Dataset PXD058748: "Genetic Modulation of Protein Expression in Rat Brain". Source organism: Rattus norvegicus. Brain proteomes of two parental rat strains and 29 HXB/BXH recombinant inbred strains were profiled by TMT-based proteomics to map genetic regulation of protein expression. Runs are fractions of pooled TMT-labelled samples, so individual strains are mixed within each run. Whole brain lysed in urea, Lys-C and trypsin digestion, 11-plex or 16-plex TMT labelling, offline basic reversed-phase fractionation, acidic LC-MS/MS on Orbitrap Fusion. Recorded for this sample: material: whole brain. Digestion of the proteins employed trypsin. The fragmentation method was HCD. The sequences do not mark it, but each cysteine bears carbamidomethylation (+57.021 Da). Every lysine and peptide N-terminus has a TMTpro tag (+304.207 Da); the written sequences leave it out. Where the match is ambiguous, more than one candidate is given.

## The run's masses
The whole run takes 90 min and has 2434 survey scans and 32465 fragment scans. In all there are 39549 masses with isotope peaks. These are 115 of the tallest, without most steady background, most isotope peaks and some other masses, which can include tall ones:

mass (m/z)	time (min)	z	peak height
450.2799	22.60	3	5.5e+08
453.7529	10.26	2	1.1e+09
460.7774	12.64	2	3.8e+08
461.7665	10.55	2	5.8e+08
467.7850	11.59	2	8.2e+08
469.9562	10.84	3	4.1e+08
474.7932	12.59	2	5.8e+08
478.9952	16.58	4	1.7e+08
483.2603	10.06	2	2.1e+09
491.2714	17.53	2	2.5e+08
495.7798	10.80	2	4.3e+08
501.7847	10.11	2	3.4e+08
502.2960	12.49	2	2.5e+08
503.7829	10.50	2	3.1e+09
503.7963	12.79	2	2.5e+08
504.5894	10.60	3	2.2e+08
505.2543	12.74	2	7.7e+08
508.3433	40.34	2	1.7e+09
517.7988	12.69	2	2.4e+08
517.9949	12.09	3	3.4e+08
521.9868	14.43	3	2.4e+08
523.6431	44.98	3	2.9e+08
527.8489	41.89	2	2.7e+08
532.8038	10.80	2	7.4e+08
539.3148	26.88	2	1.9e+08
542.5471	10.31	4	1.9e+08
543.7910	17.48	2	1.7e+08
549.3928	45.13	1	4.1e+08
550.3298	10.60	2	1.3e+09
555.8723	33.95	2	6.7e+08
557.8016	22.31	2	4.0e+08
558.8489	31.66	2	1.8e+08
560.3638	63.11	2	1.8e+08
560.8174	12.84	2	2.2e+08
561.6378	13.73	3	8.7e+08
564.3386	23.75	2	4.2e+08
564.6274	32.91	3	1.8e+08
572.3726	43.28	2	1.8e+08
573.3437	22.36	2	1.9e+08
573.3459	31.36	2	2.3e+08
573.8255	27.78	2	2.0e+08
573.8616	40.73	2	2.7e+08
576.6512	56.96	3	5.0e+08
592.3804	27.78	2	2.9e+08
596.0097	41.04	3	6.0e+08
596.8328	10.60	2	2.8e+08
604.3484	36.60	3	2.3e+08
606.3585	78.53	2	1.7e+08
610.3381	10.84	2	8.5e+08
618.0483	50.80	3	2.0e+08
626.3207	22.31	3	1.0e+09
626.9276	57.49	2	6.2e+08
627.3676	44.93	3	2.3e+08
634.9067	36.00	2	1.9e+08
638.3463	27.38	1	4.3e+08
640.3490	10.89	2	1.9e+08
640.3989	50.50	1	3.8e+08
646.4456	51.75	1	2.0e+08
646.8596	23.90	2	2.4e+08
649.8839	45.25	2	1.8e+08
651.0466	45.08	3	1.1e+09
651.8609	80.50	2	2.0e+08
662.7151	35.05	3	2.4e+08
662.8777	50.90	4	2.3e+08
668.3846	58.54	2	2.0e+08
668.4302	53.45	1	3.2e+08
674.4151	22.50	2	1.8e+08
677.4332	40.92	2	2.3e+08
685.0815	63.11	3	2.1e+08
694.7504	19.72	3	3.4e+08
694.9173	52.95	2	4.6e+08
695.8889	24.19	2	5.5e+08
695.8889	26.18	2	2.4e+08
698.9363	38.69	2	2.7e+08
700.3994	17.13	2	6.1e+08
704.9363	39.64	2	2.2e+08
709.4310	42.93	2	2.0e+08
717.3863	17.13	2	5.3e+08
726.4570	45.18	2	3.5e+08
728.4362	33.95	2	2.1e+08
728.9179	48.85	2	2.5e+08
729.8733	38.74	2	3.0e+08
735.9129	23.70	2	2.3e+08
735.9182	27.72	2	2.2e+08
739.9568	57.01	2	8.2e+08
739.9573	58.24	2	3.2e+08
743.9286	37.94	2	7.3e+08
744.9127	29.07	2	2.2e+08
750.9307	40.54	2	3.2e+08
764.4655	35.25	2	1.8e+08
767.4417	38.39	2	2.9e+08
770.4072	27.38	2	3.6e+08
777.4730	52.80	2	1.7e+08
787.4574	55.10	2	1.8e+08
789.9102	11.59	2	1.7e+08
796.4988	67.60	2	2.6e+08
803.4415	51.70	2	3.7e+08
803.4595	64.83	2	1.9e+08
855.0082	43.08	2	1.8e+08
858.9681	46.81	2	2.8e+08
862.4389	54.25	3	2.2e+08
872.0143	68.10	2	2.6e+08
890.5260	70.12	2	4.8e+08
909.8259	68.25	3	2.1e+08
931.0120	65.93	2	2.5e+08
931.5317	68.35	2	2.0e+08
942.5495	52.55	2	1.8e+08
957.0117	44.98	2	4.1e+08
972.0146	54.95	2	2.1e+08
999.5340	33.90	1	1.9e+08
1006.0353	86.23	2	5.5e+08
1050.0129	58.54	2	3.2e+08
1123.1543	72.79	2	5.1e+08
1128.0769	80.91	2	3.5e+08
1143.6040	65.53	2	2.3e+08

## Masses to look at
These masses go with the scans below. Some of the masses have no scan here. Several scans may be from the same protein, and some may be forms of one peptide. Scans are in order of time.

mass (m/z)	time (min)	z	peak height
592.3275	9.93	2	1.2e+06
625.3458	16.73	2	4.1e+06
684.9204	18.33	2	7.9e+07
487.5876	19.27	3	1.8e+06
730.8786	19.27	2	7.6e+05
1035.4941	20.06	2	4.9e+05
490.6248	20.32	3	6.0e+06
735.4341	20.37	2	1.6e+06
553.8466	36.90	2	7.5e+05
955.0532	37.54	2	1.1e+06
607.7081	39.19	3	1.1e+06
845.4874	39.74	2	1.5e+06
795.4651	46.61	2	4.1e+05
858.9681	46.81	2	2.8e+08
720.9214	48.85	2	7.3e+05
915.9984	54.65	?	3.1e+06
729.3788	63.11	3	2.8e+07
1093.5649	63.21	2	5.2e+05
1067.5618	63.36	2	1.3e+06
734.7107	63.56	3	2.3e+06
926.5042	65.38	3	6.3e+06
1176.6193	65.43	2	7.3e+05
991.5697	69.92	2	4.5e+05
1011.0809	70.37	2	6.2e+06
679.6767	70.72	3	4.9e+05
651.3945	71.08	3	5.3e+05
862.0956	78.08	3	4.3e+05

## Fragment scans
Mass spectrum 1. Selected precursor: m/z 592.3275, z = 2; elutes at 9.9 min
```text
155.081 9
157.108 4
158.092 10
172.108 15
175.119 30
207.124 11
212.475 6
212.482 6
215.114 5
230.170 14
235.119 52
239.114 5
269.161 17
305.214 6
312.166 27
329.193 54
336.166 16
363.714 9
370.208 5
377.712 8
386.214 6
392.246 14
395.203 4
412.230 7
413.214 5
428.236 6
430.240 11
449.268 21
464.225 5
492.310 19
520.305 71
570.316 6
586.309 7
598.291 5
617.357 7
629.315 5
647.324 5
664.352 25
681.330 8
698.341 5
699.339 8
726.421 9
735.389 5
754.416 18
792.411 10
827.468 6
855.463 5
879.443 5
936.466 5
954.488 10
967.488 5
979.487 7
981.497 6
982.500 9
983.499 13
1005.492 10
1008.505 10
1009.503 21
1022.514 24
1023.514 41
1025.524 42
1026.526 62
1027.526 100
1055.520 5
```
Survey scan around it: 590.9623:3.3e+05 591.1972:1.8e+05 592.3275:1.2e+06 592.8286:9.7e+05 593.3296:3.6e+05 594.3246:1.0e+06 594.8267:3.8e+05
Peak identities:
520.305	b3
329.193	y3
175.119	y1
312.166	y3-NH3
664.352	y6
449.268	b2
492.310	a3
754.416	b5
336.166	int PHT
392.246	b1
430.240	y4
792.411	y8
158.092	y1-NH3
726.421	a5
377.712	b5++
412.230	y4-H2O
617.357	b4
305.214	intact tag
428.236	b6++
827.468	a6
735.389	y7
647.324	y6-NH3
215.114	y2-NH3
855.463	b6
413.214	y4-NH3
157.108	y1-H2O
Call: SGAPHTPGR (99%)

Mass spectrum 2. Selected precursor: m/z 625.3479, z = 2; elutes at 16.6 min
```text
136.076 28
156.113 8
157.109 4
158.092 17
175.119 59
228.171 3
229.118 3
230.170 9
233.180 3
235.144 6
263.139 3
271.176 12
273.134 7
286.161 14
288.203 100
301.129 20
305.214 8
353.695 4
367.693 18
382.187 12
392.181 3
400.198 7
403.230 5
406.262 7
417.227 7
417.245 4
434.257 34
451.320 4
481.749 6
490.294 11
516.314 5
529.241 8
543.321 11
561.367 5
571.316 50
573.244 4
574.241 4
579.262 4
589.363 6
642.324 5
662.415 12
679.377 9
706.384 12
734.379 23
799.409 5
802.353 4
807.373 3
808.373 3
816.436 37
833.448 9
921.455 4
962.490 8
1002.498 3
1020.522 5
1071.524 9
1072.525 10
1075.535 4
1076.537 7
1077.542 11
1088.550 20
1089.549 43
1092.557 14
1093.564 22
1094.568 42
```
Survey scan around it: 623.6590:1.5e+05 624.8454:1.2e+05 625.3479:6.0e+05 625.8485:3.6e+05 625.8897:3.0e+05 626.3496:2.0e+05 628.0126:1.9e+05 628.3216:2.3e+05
Peak identities:
288.203	y2
175.119	y1
571.316	b2
816.436	y6
434.257	b1
136.076	imm Y
734.379	b3
301.129	int HY
158.092	y1-NH3
271.176	y2-NH3
706.384	a3
543.321	a2
833.448	b4
679.377	y5
529.241	int HYVE
962.490	b5
305.214	intact tag
273.134	int HY-CO
417.227	b4++
400.198	int HYV
406.262	a1
481.749	b5++
235.144	int YV-CO
516.314	y4
799.409	y6-NH3
157.109	y1-H2O
417.245	y3
263.139	int YV
229.118	int VE
392.181	int YVE
Call: EHYVELR (99%)

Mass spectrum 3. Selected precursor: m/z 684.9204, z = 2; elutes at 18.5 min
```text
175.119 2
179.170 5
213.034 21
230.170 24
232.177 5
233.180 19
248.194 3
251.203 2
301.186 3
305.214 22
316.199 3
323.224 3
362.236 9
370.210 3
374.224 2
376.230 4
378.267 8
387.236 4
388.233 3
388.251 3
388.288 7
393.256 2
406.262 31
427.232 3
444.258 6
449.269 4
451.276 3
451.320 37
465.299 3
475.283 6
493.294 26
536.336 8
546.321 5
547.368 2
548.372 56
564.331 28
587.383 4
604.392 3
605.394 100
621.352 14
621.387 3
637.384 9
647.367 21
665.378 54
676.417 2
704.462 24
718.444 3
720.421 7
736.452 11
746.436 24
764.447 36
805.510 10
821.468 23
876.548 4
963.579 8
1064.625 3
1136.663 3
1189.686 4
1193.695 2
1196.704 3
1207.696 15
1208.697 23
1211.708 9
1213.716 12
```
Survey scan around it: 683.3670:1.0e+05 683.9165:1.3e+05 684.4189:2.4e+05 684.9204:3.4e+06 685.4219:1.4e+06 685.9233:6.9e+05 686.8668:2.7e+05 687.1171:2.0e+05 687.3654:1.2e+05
Peak identities:
605.394	y3
548.372	y2
665.378	b4
451.320	y1
764.447	b5
406.262	b1
564.331	b3
493.294	b2
704.462	y4
746.436	b5-H2O
821.468	b6
305.214	intact tag
647.367	b4-H2O
736.452	a5
805.510	y5
637.384	a4
963.579	y7
536.336	a3
378.267	a1
475.283	b2-H2O
546.321	b3-H2O
587.383	y3-H2O
876.548	y6
465.299	a2
Call: TSATVGPK (99%)

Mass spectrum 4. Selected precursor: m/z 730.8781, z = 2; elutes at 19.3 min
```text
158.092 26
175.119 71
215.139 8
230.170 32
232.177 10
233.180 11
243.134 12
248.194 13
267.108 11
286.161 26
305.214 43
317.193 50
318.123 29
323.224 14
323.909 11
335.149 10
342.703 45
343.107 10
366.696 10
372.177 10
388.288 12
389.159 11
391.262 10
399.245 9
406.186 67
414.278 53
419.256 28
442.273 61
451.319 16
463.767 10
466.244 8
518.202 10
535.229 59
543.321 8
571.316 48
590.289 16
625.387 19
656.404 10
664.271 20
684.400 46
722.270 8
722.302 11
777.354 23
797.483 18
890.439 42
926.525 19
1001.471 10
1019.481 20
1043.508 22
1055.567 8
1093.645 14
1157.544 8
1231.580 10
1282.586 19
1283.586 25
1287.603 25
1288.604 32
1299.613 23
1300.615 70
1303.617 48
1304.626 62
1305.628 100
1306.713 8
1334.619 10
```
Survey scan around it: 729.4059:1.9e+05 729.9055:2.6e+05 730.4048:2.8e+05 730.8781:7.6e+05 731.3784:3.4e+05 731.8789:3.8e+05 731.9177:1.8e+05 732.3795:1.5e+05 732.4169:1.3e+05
Peak identities:
175.119	y1
406.186	y3
442.273	b1
535.229	y4
414.278	a1
571.316	b2
684.400	b3
305.214	intact tag
890.439	y7
318.123	y2-NH3
158.092	y1-NH3
777.354	y6
1019.481	y8
664.271	y5
926.525	b5
797.483	b4
243.134	int EL
389.159	y3-NH3
518.202	y4-NH3
463.767	b5++
335.149	y2
372.177	int LEE
1001.471	y8-H2O
656.404	a3
399.245	b4++
215.139	int EL-CO
543.321	a2
1055.567	b6
Call: HELLEEACR (99%)

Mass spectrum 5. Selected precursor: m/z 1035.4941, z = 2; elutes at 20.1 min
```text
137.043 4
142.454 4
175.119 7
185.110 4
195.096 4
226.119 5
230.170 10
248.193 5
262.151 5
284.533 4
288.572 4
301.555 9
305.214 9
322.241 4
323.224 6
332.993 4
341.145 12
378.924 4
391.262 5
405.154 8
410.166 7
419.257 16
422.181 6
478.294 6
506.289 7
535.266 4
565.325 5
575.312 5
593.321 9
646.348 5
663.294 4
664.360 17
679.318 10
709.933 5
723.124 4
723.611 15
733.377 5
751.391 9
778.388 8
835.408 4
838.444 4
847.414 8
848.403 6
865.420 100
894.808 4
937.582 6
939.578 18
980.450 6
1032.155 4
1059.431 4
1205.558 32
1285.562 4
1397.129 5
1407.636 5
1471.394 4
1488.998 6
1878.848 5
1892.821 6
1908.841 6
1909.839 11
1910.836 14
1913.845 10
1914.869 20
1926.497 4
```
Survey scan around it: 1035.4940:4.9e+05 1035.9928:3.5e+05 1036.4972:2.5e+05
Peak identities:
664.360	b4
419.257	b1
341.145	int PQD
679.318	y6
593.321	b3
305.214	intact tag
751.391	b5
405.154	y3-NH3
778.388	y7
175.119	y1
506.289	b2
848.403	b6-NH3
478.294	a2
422.181	y3
980.450	y9
733.377	b5-H2O
575.312	b3-H2O
646.348	b4-H2O
226.119	int PQ
262.151	y2
565.325	a3
391.262	a1
1878.848	b16-NH3
535.266	y4
Call: NSSASNPQDSVGSLCSR (98%)

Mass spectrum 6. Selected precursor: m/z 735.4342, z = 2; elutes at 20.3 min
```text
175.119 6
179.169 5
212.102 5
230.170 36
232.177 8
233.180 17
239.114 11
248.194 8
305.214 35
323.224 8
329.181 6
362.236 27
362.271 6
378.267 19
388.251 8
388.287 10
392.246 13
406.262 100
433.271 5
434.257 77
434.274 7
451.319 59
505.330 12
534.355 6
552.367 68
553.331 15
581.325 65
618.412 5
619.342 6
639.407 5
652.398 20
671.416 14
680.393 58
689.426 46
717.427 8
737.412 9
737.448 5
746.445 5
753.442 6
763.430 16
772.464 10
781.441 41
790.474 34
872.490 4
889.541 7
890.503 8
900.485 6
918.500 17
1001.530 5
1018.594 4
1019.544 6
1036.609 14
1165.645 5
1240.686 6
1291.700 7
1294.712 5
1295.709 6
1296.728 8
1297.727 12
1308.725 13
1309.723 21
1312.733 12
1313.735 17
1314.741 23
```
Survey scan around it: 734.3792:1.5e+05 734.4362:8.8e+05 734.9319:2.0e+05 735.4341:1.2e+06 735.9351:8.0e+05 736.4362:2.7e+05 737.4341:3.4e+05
Peak identities:
406.262	a1
434.257	b1
552.367	y2
581.325	b2
451.319	y1
680.393	b3
689.426	y3
781.441	b4
305.214	intact tag
790.474	y4
652.398	a3
918.500	b5
763.430	b4-H2O
553.331	a2
671.416	y3-H2O
1036.609	y6
239.114	int TH
772.464	y4-H2O
890.503	a5
889.541	y5
1019.544	b6
900.485	b5-H2O
534.355	y2-H2O
753.442	a4
1001.530	b6-H2O
1018.594	y6-H2O
Call: EFVTHTK (99%)

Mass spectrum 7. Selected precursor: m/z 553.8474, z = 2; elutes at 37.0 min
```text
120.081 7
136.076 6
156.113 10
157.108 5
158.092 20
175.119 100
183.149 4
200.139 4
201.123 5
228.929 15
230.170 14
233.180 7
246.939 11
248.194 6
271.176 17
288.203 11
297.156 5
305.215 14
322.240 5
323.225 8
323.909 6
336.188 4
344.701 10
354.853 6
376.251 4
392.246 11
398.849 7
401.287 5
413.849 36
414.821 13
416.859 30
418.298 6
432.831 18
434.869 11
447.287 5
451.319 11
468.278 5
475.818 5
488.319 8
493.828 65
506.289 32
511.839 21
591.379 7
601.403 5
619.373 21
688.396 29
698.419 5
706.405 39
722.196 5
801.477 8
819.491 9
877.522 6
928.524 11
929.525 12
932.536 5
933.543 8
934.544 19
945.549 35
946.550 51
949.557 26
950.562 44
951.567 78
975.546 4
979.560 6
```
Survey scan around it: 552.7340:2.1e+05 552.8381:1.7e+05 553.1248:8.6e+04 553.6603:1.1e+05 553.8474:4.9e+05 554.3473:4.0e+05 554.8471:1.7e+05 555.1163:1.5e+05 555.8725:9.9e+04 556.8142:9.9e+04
Peak identities:
175.119	y1
706.405	b4
506.289	b2
688.396	b4-H2O
619.373	b3
158.092	y1-NH3
271.176	y2-NH3
305.215	intact tag
392.246	b1
288.203	y2
819.491	b5
801.477	b5-H2O
488.319	y4
591.379	a3
601.403	y5
157.108	y1-H2O
401.287	y3
698.419	y6-NH3
Call: SNISILR (95%)

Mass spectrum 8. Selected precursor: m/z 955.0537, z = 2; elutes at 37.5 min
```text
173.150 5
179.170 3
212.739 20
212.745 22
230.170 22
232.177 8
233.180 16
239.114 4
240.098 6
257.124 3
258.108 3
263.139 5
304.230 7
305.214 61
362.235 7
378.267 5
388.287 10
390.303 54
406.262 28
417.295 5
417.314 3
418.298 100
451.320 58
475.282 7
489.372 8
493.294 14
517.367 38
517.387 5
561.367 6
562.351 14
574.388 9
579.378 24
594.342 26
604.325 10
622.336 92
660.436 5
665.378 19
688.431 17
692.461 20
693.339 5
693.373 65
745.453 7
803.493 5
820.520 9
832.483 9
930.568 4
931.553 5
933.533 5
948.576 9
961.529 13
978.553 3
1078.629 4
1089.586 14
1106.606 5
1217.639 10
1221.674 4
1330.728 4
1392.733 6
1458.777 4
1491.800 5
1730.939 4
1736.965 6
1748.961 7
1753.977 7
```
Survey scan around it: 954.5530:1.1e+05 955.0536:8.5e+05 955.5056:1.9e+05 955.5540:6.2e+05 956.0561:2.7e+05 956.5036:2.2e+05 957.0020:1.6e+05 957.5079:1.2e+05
Peak identities:
418.298	b1
305.214	intact tag
451.320	y1
390.303	a1
517.367	b2
579.378	y2
692.461	y3
688.431	b4
562.351	y2-NH3
1089.586	b8
961.529	b7
1217.639	b9
574.388	b3
820.520	y4
832.483	b6
948.576	y5
489.372	a2
745.453	b5
561.367	y2-H2O
240.098	int EQ-H2O
1392.733	y10
660.436	a4
931.553	y5-NH3
1491.800	y11
803.493	y4-NH3
933.533	a7
1330.728	b10
1458.777	b11
1221.674	y8
258.108	int EQ
257.124	int QQ
Call: IVGNGSEQQLQK (99%)

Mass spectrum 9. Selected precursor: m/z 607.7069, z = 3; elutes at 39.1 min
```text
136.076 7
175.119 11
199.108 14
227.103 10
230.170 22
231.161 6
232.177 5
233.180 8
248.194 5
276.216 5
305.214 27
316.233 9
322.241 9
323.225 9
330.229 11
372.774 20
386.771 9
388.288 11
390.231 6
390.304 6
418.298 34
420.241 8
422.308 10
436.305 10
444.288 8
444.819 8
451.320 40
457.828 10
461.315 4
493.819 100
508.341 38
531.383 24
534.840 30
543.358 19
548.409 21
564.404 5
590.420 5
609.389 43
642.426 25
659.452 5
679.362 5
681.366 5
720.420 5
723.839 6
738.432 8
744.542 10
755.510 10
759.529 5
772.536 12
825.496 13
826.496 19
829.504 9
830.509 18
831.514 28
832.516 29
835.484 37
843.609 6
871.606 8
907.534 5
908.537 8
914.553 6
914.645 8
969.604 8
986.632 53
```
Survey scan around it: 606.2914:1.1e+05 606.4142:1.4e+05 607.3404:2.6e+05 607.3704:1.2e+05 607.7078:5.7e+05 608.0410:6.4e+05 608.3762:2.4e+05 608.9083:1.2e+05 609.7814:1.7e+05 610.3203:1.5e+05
Peak identities:
493.819	b6++
986.632	b6
609.389	y3
451.320	y1
508.341	y2
835.484	y5
305.214	intact tag
642.426	b3-NH3
543.358	b2-NH3
199.108	int PE-CO
772.536	b4
330.229	b3++
227.103	int PE
755.510	b4-NH3
436.305	b5++
744.542	a4
386.771	b4++
738.432	y4
871.606	b5
969.604	b6-NH3
843.609	a5
231.161	b1++
659.452	b3
720.420	y4-H2O
461.315	b1
Call: RVVIVDPETGK (99%)

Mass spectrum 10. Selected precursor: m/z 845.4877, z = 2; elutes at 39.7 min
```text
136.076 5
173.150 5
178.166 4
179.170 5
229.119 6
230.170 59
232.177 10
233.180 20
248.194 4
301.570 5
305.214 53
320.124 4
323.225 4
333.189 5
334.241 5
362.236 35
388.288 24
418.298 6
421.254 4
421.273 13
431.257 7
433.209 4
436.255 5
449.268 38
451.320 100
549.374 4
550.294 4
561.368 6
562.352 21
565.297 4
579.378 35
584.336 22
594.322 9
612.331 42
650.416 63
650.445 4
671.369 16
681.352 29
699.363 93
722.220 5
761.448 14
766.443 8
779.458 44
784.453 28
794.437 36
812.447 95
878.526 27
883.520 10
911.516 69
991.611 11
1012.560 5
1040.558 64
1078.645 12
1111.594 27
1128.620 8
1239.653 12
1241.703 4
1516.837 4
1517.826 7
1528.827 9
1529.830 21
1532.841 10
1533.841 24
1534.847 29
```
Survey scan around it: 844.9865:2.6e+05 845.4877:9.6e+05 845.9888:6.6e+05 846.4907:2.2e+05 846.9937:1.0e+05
Peak identities:
451.320	y1
812.447	b5
699.363	b4
911.516	b6
1040.558	b7
650.416	y3
305.214	intact tag
779.458	y4
612.331	b3
449.268	b2
794.437	b5-H2O
362.236	b1
579.378	y2
681.352	b4-H2O
784.453	a5
878.526	y5
1111.594	b8
584.336	a3
562.352	y2-NH3
671.369	a4
761.448	y4-H2O
421.273	a2
1239.653	b9
1078.645	y7
991.611	y6
883.520	a6
594.322	b3-H2O
431.257	b2-H2O
561.368	y2-H2O
229.119	int VE
1012.560	a7
334.241	a1
136.076	imm Y
1241.703	y8
Call: GSYSLVEAQK (99%)

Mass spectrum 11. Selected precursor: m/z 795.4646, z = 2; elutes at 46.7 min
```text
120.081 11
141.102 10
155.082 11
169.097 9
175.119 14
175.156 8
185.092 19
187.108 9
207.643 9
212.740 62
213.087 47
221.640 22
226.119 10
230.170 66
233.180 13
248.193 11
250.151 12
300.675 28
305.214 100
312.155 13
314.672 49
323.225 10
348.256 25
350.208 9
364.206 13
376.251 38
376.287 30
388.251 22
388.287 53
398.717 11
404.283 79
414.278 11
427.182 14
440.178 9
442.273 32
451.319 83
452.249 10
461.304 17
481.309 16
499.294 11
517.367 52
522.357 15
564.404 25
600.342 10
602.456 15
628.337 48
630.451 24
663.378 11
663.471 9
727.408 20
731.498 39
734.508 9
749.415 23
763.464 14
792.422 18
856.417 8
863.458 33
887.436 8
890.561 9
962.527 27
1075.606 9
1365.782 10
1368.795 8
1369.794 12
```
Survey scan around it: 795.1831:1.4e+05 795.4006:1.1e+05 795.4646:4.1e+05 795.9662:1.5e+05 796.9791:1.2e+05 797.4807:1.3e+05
Peak identities:
305.214	intact tag
451.319	y1
863.458	b5-CH4SO
962.527	b6-CH4SO
564.404	y2
792.422	b4-CH4SO
763.464	precursor-CH4SO++
120.081	imm F
663.378	b3-CH4SO
452.249	b1
734.508	y4
1075.606	b7-CH4SO
663.471	y3
856.417	b4
Call: M[Oxidation]FQEAVIK (90%)

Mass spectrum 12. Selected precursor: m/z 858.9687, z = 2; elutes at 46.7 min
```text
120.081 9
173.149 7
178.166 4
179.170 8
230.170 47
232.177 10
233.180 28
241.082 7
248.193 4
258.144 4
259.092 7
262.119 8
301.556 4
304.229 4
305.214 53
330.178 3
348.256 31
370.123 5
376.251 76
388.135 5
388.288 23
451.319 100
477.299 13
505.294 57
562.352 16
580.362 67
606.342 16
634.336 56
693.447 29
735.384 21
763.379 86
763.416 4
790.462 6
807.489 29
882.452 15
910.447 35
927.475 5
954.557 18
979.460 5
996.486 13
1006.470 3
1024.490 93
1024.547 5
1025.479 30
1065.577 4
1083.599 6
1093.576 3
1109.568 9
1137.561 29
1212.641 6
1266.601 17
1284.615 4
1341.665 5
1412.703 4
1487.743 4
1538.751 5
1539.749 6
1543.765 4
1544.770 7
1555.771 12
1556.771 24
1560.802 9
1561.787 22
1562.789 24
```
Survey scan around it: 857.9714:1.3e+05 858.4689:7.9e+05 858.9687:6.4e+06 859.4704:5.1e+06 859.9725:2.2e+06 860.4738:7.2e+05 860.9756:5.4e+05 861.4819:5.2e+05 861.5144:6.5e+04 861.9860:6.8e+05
Peak identities:
451.319	y1
1024.490	b6
763.379	b4
376.251	b1
580.362	y2
505.294	b2
634.336	b3
305.214	intact tag
910.447	b5
348.256	a1
693.447	y3
807.489	y4
735.384	a4
954.557	y5
562.352	y2-H2O
606.342	a3
882.452	a5
477.299	a2
120.081	imm F
262.119	int FN
259.092	int EE
241.082	int EE-H2O
1083.599	y6
790.462	y4-NH3
1212.641	y7
388.135	int EEE
370.123	int EEE-H2O
Call: AEEEFNIEK (99%)

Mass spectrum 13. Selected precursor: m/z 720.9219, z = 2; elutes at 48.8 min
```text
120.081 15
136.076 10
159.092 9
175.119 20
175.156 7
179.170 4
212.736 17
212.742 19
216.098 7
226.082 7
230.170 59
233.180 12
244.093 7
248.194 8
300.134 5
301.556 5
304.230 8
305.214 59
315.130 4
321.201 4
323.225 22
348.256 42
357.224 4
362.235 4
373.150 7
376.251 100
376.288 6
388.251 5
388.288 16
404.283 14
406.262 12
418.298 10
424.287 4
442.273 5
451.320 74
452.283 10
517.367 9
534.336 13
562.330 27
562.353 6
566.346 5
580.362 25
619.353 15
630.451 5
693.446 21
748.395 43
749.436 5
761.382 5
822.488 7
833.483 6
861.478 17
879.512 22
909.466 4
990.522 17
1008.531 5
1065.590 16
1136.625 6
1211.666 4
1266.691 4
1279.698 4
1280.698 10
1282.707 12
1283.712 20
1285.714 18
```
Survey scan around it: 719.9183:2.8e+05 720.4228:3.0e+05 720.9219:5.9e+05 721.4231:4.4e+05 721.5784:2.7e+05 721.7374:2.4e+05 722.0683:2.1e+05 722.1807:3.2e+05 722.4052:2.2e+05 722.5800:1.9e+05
Peak identities:
376.251	b1
451.320	y1
305.214	intact tag
748.395	b4
348.256	a1
562.330	b2
580.362	y2
879.512	y5
693.446	y3
990.522	b6
861.478	b5
1065.590	y6
619.353	b3
534.336	a2
159.092	imm W
373.150	int WGE
822.488	y4
833.483	a5
562.353	y2-H2O
Call: AWGELEK (99%)

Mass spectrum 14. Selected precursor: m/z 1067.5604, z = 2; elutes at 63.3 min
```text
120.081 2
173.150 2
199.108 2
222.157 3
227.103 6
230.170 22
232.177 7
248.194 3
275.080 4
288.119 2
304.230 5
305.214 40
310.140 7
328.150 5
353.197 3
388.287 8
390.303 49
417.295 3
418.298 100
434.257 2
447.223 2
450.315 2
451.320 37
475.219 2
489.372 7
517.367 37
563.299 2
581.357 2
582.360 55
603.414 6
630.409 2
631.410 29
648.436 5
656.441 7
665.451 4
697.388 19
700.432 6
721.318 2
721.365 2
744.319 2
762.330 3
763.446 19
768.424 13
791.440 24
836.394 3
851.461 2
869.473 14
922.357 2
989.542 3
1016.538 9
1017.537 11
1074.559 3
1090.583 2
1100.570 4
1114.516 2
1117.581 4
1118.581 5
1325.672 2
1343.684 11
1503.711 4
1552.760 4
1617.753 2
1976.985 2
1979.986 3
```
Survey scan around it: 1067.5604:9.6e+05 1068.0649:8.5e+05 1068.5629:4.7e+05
Peak identities:
418.298	b1
582.360	y2
390.303	a1
305.214	intact tag
517.367	b2
451.320	y1
631.410	b3
791.440	b4
697.388	y3
763.446	a4
869.473	y5
768.424	y4
1343.684	y9
1017.537	b6
1016.538	y6
489.372	a2
310.140	int PET-H2O
227.103	int PE
603.414	a3
328.150	int PET
1118.581	b7
1503.711	y10
275.080	int NC
1117.581	y7
1100.570	b7-H2O
1552.760	b11
989.542	a6
120.081	imm F
199.108	int PE-CO
475.219	int PETF
1325.672	y9-H2O
1090.583	a7
288.119	int TAD
1617.753	y11
851.461	y5-H2O
Call: LVNCPETFTADMK (99%)

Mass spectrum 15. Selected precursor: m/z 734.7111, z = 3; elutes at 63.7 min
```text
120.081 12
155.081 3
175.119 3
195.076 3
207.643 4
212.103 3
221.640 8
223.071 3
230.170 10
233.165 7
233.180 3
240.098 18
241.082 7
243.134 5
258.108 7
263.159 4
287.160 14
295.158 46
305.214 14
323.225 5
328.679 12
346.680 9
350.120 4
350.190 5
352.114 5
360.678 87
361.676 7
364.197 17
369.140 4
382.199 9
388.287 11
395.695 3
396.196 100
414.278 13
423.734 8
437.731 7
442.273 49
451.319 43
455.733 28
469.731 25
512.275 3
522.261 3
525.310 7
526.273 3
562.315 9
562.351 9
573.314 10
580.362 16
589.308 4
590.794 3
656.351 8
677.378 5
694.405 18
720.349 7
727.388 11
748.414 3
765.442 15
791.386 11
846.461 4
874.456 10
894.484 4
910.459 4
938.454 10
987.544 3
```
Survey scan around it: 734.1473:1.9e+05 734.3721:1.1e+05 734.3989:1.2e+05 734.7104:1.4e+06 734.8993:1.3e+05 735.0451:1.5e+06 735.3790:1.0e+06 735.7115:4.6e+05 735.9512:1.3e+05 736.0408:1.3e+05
Peak identities:
396.196	b4++
360.678	b3++
442.273	b1
451.319	y1
469.731	b5++
694.405	y3
240.098	int EQ-H2O
580.362	y2
765.442	y4
287.160	b2++
305.214	intact tag
414.278	a1
120.081	imm F
727.388	b4-CH4SO
791.386	b4
573.314	b2
938.454	b5
874.456	b5-CH4SO
562.351	y2-H2O
221.640	b1++
656.351	b3-CH4SO
720.349	b3
258.108	int EQ
677.378	y3-NH3
243.134	int IE
894.484	y5
910.459	a5
350.120	int MM[Oxidation]A
987.544	b6-CH4SO
590.794	b7++
748.414	y4-NH3
526.273	b6++
Call: HMM[Oxidation]AFIEQEANEK (50%); alternatively HM[Oxidation]MAFIEQEANEK (50%)
Positional isomers that this scan does not fully resolve.

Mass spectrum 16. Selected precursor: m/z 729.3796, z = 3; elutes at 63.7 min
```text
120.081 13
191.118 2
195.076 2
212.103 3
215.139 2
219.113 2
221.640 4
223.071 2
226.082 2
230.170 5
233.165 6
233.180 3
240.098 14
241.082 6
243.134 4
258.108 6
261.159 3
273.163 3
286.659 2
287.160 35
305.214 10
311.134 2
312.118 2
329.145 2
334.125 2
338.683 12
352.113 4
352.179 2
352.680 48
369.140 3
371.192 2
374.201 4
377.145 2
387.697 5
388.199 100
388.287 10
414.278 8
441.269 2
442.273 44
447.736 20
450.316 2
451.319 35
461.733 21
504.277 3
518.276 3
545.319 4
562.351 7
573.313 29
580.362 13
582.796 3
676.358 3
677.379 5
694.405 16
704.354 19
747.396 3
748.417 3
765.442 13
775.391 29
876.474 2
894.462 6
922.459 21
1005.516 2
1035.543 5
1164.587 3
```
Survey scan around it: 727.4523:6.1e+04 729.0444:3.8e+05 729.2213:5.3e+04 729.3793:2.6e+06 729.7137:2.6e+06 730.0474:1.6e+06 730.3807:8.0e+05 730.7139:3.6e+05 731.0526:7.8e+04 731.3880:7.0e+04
Peak identities:
388.199	b4++
352.680	b3++
442.273	b1
287.160	b2++
451.319	y1
775.391	b4
573.313	b2
461.733	b5++
922.459	b5
704.354	b3
694.405	y3
240.098	int EQ-H2O
120.081	imm F
580.362	y2
765.442	y4
305.214	intact tag
414.278	a1
562.351	y2-H2O
233.165	int FI-CO
258.108	int EQ
894.462	a5
1035.543	b6
677.379	y3-NH3
243.134	int IE
221.640	b1++
545.319	a2
747.396	a4
582.796	b7++
1164.587	b7
676.358	a3
518.276	b6++
748.417	y4-NH3
261.159	int FI
334.125	int MMA
876.474	y5-H2O
215.139	int IE-CO
371.192	int IEQ
219.113	int AF
329.145	int QEA
311.134	int QEA-H2O
1005.516	y6-NH3
191.118	int AF-CO
Call: HMMAFIEQEANEK (99%)

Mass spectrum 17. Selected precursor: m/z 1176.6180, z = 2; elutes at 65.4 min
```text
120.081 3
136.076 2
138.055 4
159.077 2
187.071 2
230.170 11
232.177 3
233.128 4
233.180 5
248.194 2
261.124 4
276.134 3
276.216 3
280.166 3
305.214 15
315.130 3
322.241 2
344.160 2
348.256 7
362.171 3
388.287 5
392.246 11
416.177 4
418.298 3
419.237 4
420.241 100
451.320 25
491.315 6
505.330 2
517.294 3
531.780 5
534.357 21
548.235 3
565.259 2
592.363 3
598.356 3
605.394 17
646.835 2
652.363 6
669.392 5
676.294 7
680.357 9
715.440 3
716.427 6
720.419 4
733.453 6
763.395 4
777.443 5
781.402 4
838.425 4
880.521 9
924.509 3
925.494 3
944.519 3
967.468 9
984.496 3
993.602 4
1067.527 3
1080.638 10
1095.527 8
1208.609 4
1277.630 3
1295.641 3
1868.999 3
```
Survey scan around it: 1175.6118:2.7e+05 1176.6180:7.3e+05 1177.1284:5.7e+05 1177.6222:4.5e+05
Peak identities:
420.241	b1
451.320	y1
534.357	y2-CH4SO
605.394	y3-CH4SO
305.214	intact tag
392.246	a1
1080.638	y7-CH4SO
880.521	y5-CH4SO
680.357	b3
967.468	b6
1095.527	b7
676.294	int PYTGEQ
652.363	a3
733.453	y4-CH4SO
669.392	y3
1208.609	b8
261.124	int PY
781.402	b4
993.602	y6-CH4SO
838.425	b5
233.128	int PY-CO
416.177	int TGEQ
763.395	b4-H2O
1868.999	y14-CH4SO
598.356	y2
1295.641	b9
548.235	int PYTGE
362.171	int PYT
120.081	imm F
517.294	b2
315.130	int GEQ
1277.630	b9-H2O
944.519	y5
1067.527	a7
276.134	int FQ
344.160	int PYT-H2O
187.071	int GE
159.077	int TG
136.076	imm Y
Call: DPYTGEQISLFQAM[Oxidation]K (99%)

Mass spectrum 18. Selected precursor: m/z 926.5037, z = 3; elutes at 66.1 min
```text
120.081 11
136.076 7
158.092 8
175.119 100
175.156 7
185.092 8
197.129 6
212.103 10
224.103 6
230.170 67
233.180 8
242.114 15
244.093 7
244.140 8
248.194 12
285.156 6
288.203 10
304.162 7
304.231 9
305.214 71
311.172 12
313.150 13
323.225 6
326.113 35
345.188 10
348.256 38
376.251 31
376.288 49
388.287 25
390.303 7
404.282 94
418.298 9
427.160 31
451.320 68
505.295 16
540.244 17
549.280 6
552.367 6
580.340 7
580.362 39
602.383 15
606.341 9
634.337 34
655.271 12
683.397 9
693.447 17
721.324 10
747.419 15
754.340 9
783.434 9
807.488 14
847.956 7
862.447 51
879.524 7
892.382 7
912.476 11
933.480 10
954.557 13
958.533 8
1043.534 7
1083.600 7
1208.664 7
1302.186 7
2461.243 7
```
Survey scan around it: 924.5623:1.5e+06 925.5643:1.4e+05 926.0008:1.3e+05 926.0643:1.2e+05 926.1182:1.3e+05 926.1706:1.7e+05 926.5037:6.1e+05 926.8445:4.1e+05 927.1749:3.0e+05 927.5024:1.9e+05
Relative to scan 12, the neutral mass is about 1060.57 Da heavier. Recurring here: that scan's b2, b3, y1, y2, y3, y4, y5 and y6.
Peak identities:
305.214	intact tag
451.320	y1
862.447	b5
580.362	y2
348.256	a1
634.337	b3
376.251	b1
693.447	y3
505.295	b2
747.419	b4
807.488	y4
954.557	y5
120.081	imm F
912.476	b11++
933.480	b6
783.434	b9++
683.397	b7++
606.341	a3
958.533	y11++
847.956	b10++
1083.600	y6
Call: AEEIDAKAEEEFNIEK (99%)

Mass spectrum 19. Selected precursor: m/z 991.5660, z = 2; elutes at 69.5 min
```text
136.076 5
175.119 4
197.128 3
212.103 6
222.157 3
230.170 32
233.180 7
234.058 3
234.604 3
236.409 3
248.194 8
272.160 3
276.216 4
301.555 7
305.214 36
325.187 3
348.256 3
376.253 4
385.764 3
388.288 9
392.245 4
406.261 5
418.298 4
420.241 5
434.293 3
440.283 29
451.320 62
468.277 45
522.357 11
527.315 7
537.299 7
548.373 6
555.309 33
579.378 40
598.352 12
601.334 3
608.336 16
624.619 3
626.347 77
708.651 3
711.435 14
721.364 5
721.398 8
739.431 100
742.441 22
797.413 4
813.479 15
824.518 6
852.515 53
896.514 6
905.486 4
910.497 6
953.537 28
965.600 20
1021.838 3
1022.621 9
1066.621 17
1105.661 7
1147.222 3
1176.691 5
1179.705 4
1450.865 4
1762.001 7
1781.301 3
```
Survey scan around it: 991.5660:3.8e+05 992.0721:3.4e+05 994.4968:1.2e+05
Peak identities:
739.431	b4
626.347	b3
451.320	y1
852.515	b5
468.277	b1
579.378	y3
305.214	intact tag
555.309	b2
440.283	a1
953.537	y7-CH4SO
742.441	y4
965.600	b6
1066.621	y8-CH4SO
608.336	b3-H2O
813.479	y5
711.435	a4
598.352	a3
522.357	y2
1022.621	b7
527.315	a2
537.299	b2-H2O
1105.661	b8-CH4SO
824.518	a5
896.514	y6-CH4SO
1176.691	b9-CH4SO
136.076	imm Y
1450.865	y12-CH4SO
1179.705	y9-CH4SO
272.160	int SAL
434.293	y1-NH3
Call: YSALILGM[Oxidation]AYGAK (99%)

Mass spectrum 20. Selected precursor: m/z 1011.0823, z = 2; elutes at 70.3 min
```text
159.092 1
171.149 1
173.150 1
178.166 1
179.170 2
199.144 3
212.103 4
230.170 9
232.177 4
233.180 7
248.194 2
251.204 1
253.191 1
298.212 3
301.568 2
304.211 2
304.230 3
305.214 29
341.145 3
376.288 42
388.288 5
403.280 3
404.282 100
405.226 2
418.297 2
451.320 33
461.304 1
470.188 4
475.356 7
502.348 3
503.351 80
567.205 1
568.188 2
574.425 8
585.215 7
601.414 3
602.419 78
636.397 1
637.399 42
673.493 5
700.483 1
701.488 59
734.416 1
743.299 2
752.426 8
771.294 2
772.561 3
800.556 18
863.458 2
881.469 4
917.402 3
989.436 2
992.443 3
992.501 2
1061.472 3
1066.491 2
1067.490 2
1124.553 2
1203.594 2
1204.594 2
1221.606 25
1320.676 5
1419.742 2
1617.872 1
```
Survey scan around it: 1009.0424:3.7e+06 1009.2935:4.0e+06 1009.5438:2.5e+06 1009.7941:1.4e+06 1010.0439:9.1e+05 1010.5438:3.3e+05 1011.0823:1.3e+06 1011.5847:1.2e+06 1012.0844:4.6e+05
Peak identities:
404.282	b1
503.351	b2
602.419	b3
701.488	b4
637.399	y2
376.288	a1
451.320	y1
305.214	intact tag
1221.606	y7
800.556	b5
752.426	y3
574.425	a3
475.356	a2
585.215	int PNEED
1320.676	y8
673.493	a4
881.469	y4
470.188	int PNEE
212.103	int PN
341.145	int PNE
199.144	int VV
298.212	int VVV
772.561	a5
771.294	int PNEEDW
1204.594	y7-H2O M+1
1203.594	y7-H2O
1419.742	y9
863.458	y4-H2O
992.501	y5-H2O
1124.553	y6
159.092	imm W
171.149	int VV-CO
734.416	y3-H2O
1617.872	y11
Call: VVVVVPNEEDWK (99%)

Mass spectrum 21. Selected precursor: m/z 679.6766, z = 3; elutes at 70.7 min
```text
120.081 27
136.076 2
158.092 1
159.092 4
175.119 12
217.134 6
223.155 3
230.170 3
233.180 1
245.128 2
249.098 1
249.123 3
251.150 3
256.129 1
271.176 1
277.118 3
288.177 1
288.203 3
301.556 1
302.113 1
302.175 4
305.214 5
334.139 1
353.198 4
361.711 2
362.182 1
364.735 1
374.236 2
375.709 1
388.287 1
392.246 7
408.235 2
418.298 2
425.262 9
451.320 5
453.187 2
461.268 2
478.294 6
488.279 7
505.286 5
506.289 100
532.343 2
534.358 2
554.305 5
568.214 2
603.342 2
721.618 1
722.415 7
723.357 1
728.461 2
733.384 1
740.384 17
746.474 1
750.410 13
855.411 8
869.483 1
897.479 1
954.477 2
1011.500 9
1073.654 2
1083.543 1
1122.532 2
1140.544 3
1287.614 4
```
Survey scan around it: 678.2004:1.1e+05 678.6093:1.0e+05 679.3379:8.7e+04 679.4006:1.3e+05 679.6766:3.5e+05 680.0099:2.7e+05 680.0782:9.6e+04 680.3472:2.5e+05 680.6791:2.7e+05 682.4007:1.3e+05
Peak identities:
506.289	b2
120.081	imm F
740.384	y5
750.410	b4
175.119	y1
425.262	y3
1011.500	y8
855.411	y6
722.415	a4
392.246	b1
488.279	b2-H2O
217.134	int PF-CO
478.294	a2
305.214	intact tag
554.305	y4
159.092	imm W
1287.614	y10
277.118	int FE
1140.544	y9
251.150	int HI
249.123	int FE-CO
223.155	int HI-CO
288.203	y2
603.342	b3
453.187	int WEH
408.235	y3-NH3
245.128	int PF
568.214	int DWEH
954.477	y7
1122.532	y9-H2O
334.139	int FEG
158.092	y1-NH3
1083.543	b7
723.357	y5-NH3
362.182	y5-NH3++
733.384	b4-NH3
271.176	y2-NH3
897.479	b5
869.483	a5
302.113	int DW
Call: SNPFFEGVDWEHIR (99%)

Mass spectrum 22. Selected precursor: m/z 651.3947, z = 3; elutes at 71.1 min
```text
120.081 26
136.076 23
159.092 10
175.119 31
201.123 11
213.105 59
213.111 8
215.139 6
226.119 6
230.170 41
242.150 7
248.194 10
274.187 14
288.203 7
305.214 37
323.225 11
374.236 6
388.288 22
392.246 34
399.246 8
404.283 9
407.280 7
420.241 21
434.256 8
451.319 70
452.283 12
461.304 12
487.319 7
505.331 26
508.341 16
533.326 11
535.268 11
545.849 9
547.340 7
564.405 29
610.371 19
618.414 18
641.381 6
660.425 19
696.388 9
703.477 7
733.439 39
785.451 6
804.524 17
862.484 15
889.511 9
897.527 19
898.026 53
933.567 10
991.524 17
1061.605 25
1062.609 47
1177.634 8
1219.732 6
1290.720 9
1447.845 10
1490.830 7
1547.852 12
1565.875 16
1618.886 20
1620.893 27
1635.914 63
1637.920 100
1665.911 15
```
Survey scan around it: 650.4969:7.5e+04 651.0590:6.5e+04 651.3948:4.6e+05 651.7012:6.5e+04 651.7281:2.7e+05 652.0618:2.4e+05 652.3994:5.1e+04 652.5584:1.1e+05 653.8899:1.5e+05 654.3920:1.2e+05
Peak identities:
451.319	y1
733.439	b4
305.214	intact tag
392.246	b1
564.405	y2
505.331	b2
610.371	y7++
618.414	b3
991.524	b6
862.484	b5
1447.845	y9
545.849	y6++
703.477	y3-NH3
487.319	b2-H2O
1219.732	y7
Call: SILDEELQRLK (99%)

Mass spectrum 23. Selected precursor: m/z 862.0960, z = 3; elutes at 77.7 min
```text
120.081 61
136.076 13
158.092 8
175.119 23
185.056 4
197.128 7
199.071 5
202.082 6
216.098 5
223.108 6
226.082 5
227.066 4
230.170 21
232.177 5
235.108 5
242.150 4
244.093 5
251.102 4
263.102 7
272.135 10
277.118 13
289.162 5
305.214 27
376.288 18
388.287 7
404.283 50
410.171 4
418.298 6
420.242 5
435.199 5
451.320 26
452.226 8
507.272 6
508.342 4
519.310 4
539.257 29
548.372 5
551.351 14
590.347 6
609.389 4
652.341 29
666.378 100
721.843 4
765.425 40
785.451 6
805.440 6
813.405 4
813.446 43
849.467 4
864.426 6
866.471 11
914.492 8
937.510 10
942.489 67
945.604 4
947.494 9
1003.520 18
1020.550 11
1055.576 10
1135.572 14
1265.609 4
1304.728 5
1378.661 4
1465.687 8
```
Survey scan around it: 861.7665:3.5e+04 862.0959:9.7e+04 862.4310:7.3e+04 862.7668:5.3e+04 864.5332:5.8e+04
Peak identities:
666.378	b3
942.489	b5
120.081	imm F
404.283	b1
813.446	b4
765.425	y6
539.257	y4
652.341	y5
305.214	intact tag
175.119	y1
376.288	a1
1135.572	y10-CH4SO
551.351	b2
136.076	imm Y
277.118	int FE
1020.550	y9-CH4SO
866.471	y7
272.135	y2-NH3
937.510	y8
1055.576	b6
158.092	y1-NH3
914.492	a5
1465.687	y13-CH4SO
452.226	y3
263.102	int FD
785.451	a4
202.082	int SN
223.108	int SY-CO
244.093	int NE
235.108	int FD-CO
289.162	y2
226.082	int NE-H2O
435.199	y3-NH3
216.098	int NE-CO
410.171	int FDF
251.102	int SY
1378.661	y12-CH4SO
Call: VFDFELSNEDM[Oxidation]ATLLSYNR (90%)

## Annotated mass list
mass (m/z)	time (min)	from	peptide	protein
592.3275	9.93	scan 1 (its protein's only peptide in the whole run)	SGAPHTPGR	Cdip1 (rests on one peptide)
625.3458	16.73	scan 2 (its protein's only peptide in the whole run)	EHYVELR	Nme3 (rests on one peptide)
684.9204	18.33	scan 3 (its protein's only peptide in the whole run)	TSATVGPK	H2ax (rests on one peptide)
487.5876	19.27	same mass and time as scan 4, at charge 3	HELLEEACR	Ppfia3
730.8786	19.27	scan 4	HELLEEACR	Ppfia3
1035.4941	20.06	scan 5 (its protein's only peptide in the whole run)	NSSASNPQDSVGSLCSR	Pxn (rests on one peptide)
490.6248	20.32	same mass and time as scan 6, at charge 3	EFVTHTK	Lap3
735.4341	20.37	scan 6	EFVTHTK	Lap3
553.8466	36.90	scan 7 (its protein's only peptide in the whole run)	SNISILR	Cdh2 (rests on one peptide)
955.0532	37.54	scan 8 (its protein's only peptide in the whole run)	IVGNGSEQQLQK	Rabgap1 (rests on one peptide)
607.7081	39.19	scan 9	RVVIVDPETGK	Plec
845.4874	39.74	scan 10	GSYSLVEAQK	Vcam1
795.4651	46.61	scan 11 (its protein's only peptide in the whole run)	M[Oxidation]FQEAVIK	Efr3b (rests on one peptide)
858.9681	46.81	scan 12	AEEEFNIEK	Atp6v1e1
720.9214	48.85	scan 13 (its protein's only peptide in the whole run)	AWGELEK	Sptbn4 (rests on one peptide)
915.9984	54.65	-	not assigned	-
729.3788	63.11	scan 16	HMMAFIEQEANEK	Atp6v1e1
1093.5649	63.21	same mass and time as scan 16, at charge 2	HMMAFIEQEANEK	Atp6v1e1
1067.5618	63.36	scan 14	LVNCPETFTADMK	Pdpr
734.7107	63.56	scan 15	HMM[Oxidation]AFIEQEANEK (site uncertain)	Atp6v1e1
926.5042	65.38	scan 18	AEEIDAKAEEEFNIEK	Atp6v1e1
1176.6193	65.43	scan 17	DPYTGEQISLFQAM[Oxidation]K	Plec
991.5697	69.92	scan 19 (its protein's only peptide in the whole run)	YSALILGM[Oxidation]AYGAK	Atp5me (rests on one peptide)
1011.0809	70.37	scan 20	VVVVVPNEEDWK	Hnrnpul2
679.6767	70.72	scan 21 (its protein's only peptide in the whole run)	SNPFFEGVDWEHIR	Stk38 (rests on one peptide)
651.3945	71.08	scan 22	SILDEELQRLK	Plec
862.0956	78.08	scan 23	VFDFELSNEDM[Oxidation]ATLLSYNR	Akr1b1

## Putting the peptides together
- Scans 9, 17 and 22: 3 peptides of Plectin (Plec, P30427). These scans cover residues 2343-2353, 2919-2933 and 4280-4290 of its 4687 residues.
- Scans 12, 15, 16 and 18: 3 peptides of V-type proton ATPase subunit E 1 (Atp6v1e1, Q6PCU2). These scans cover residues 14-42 of its 226 residues.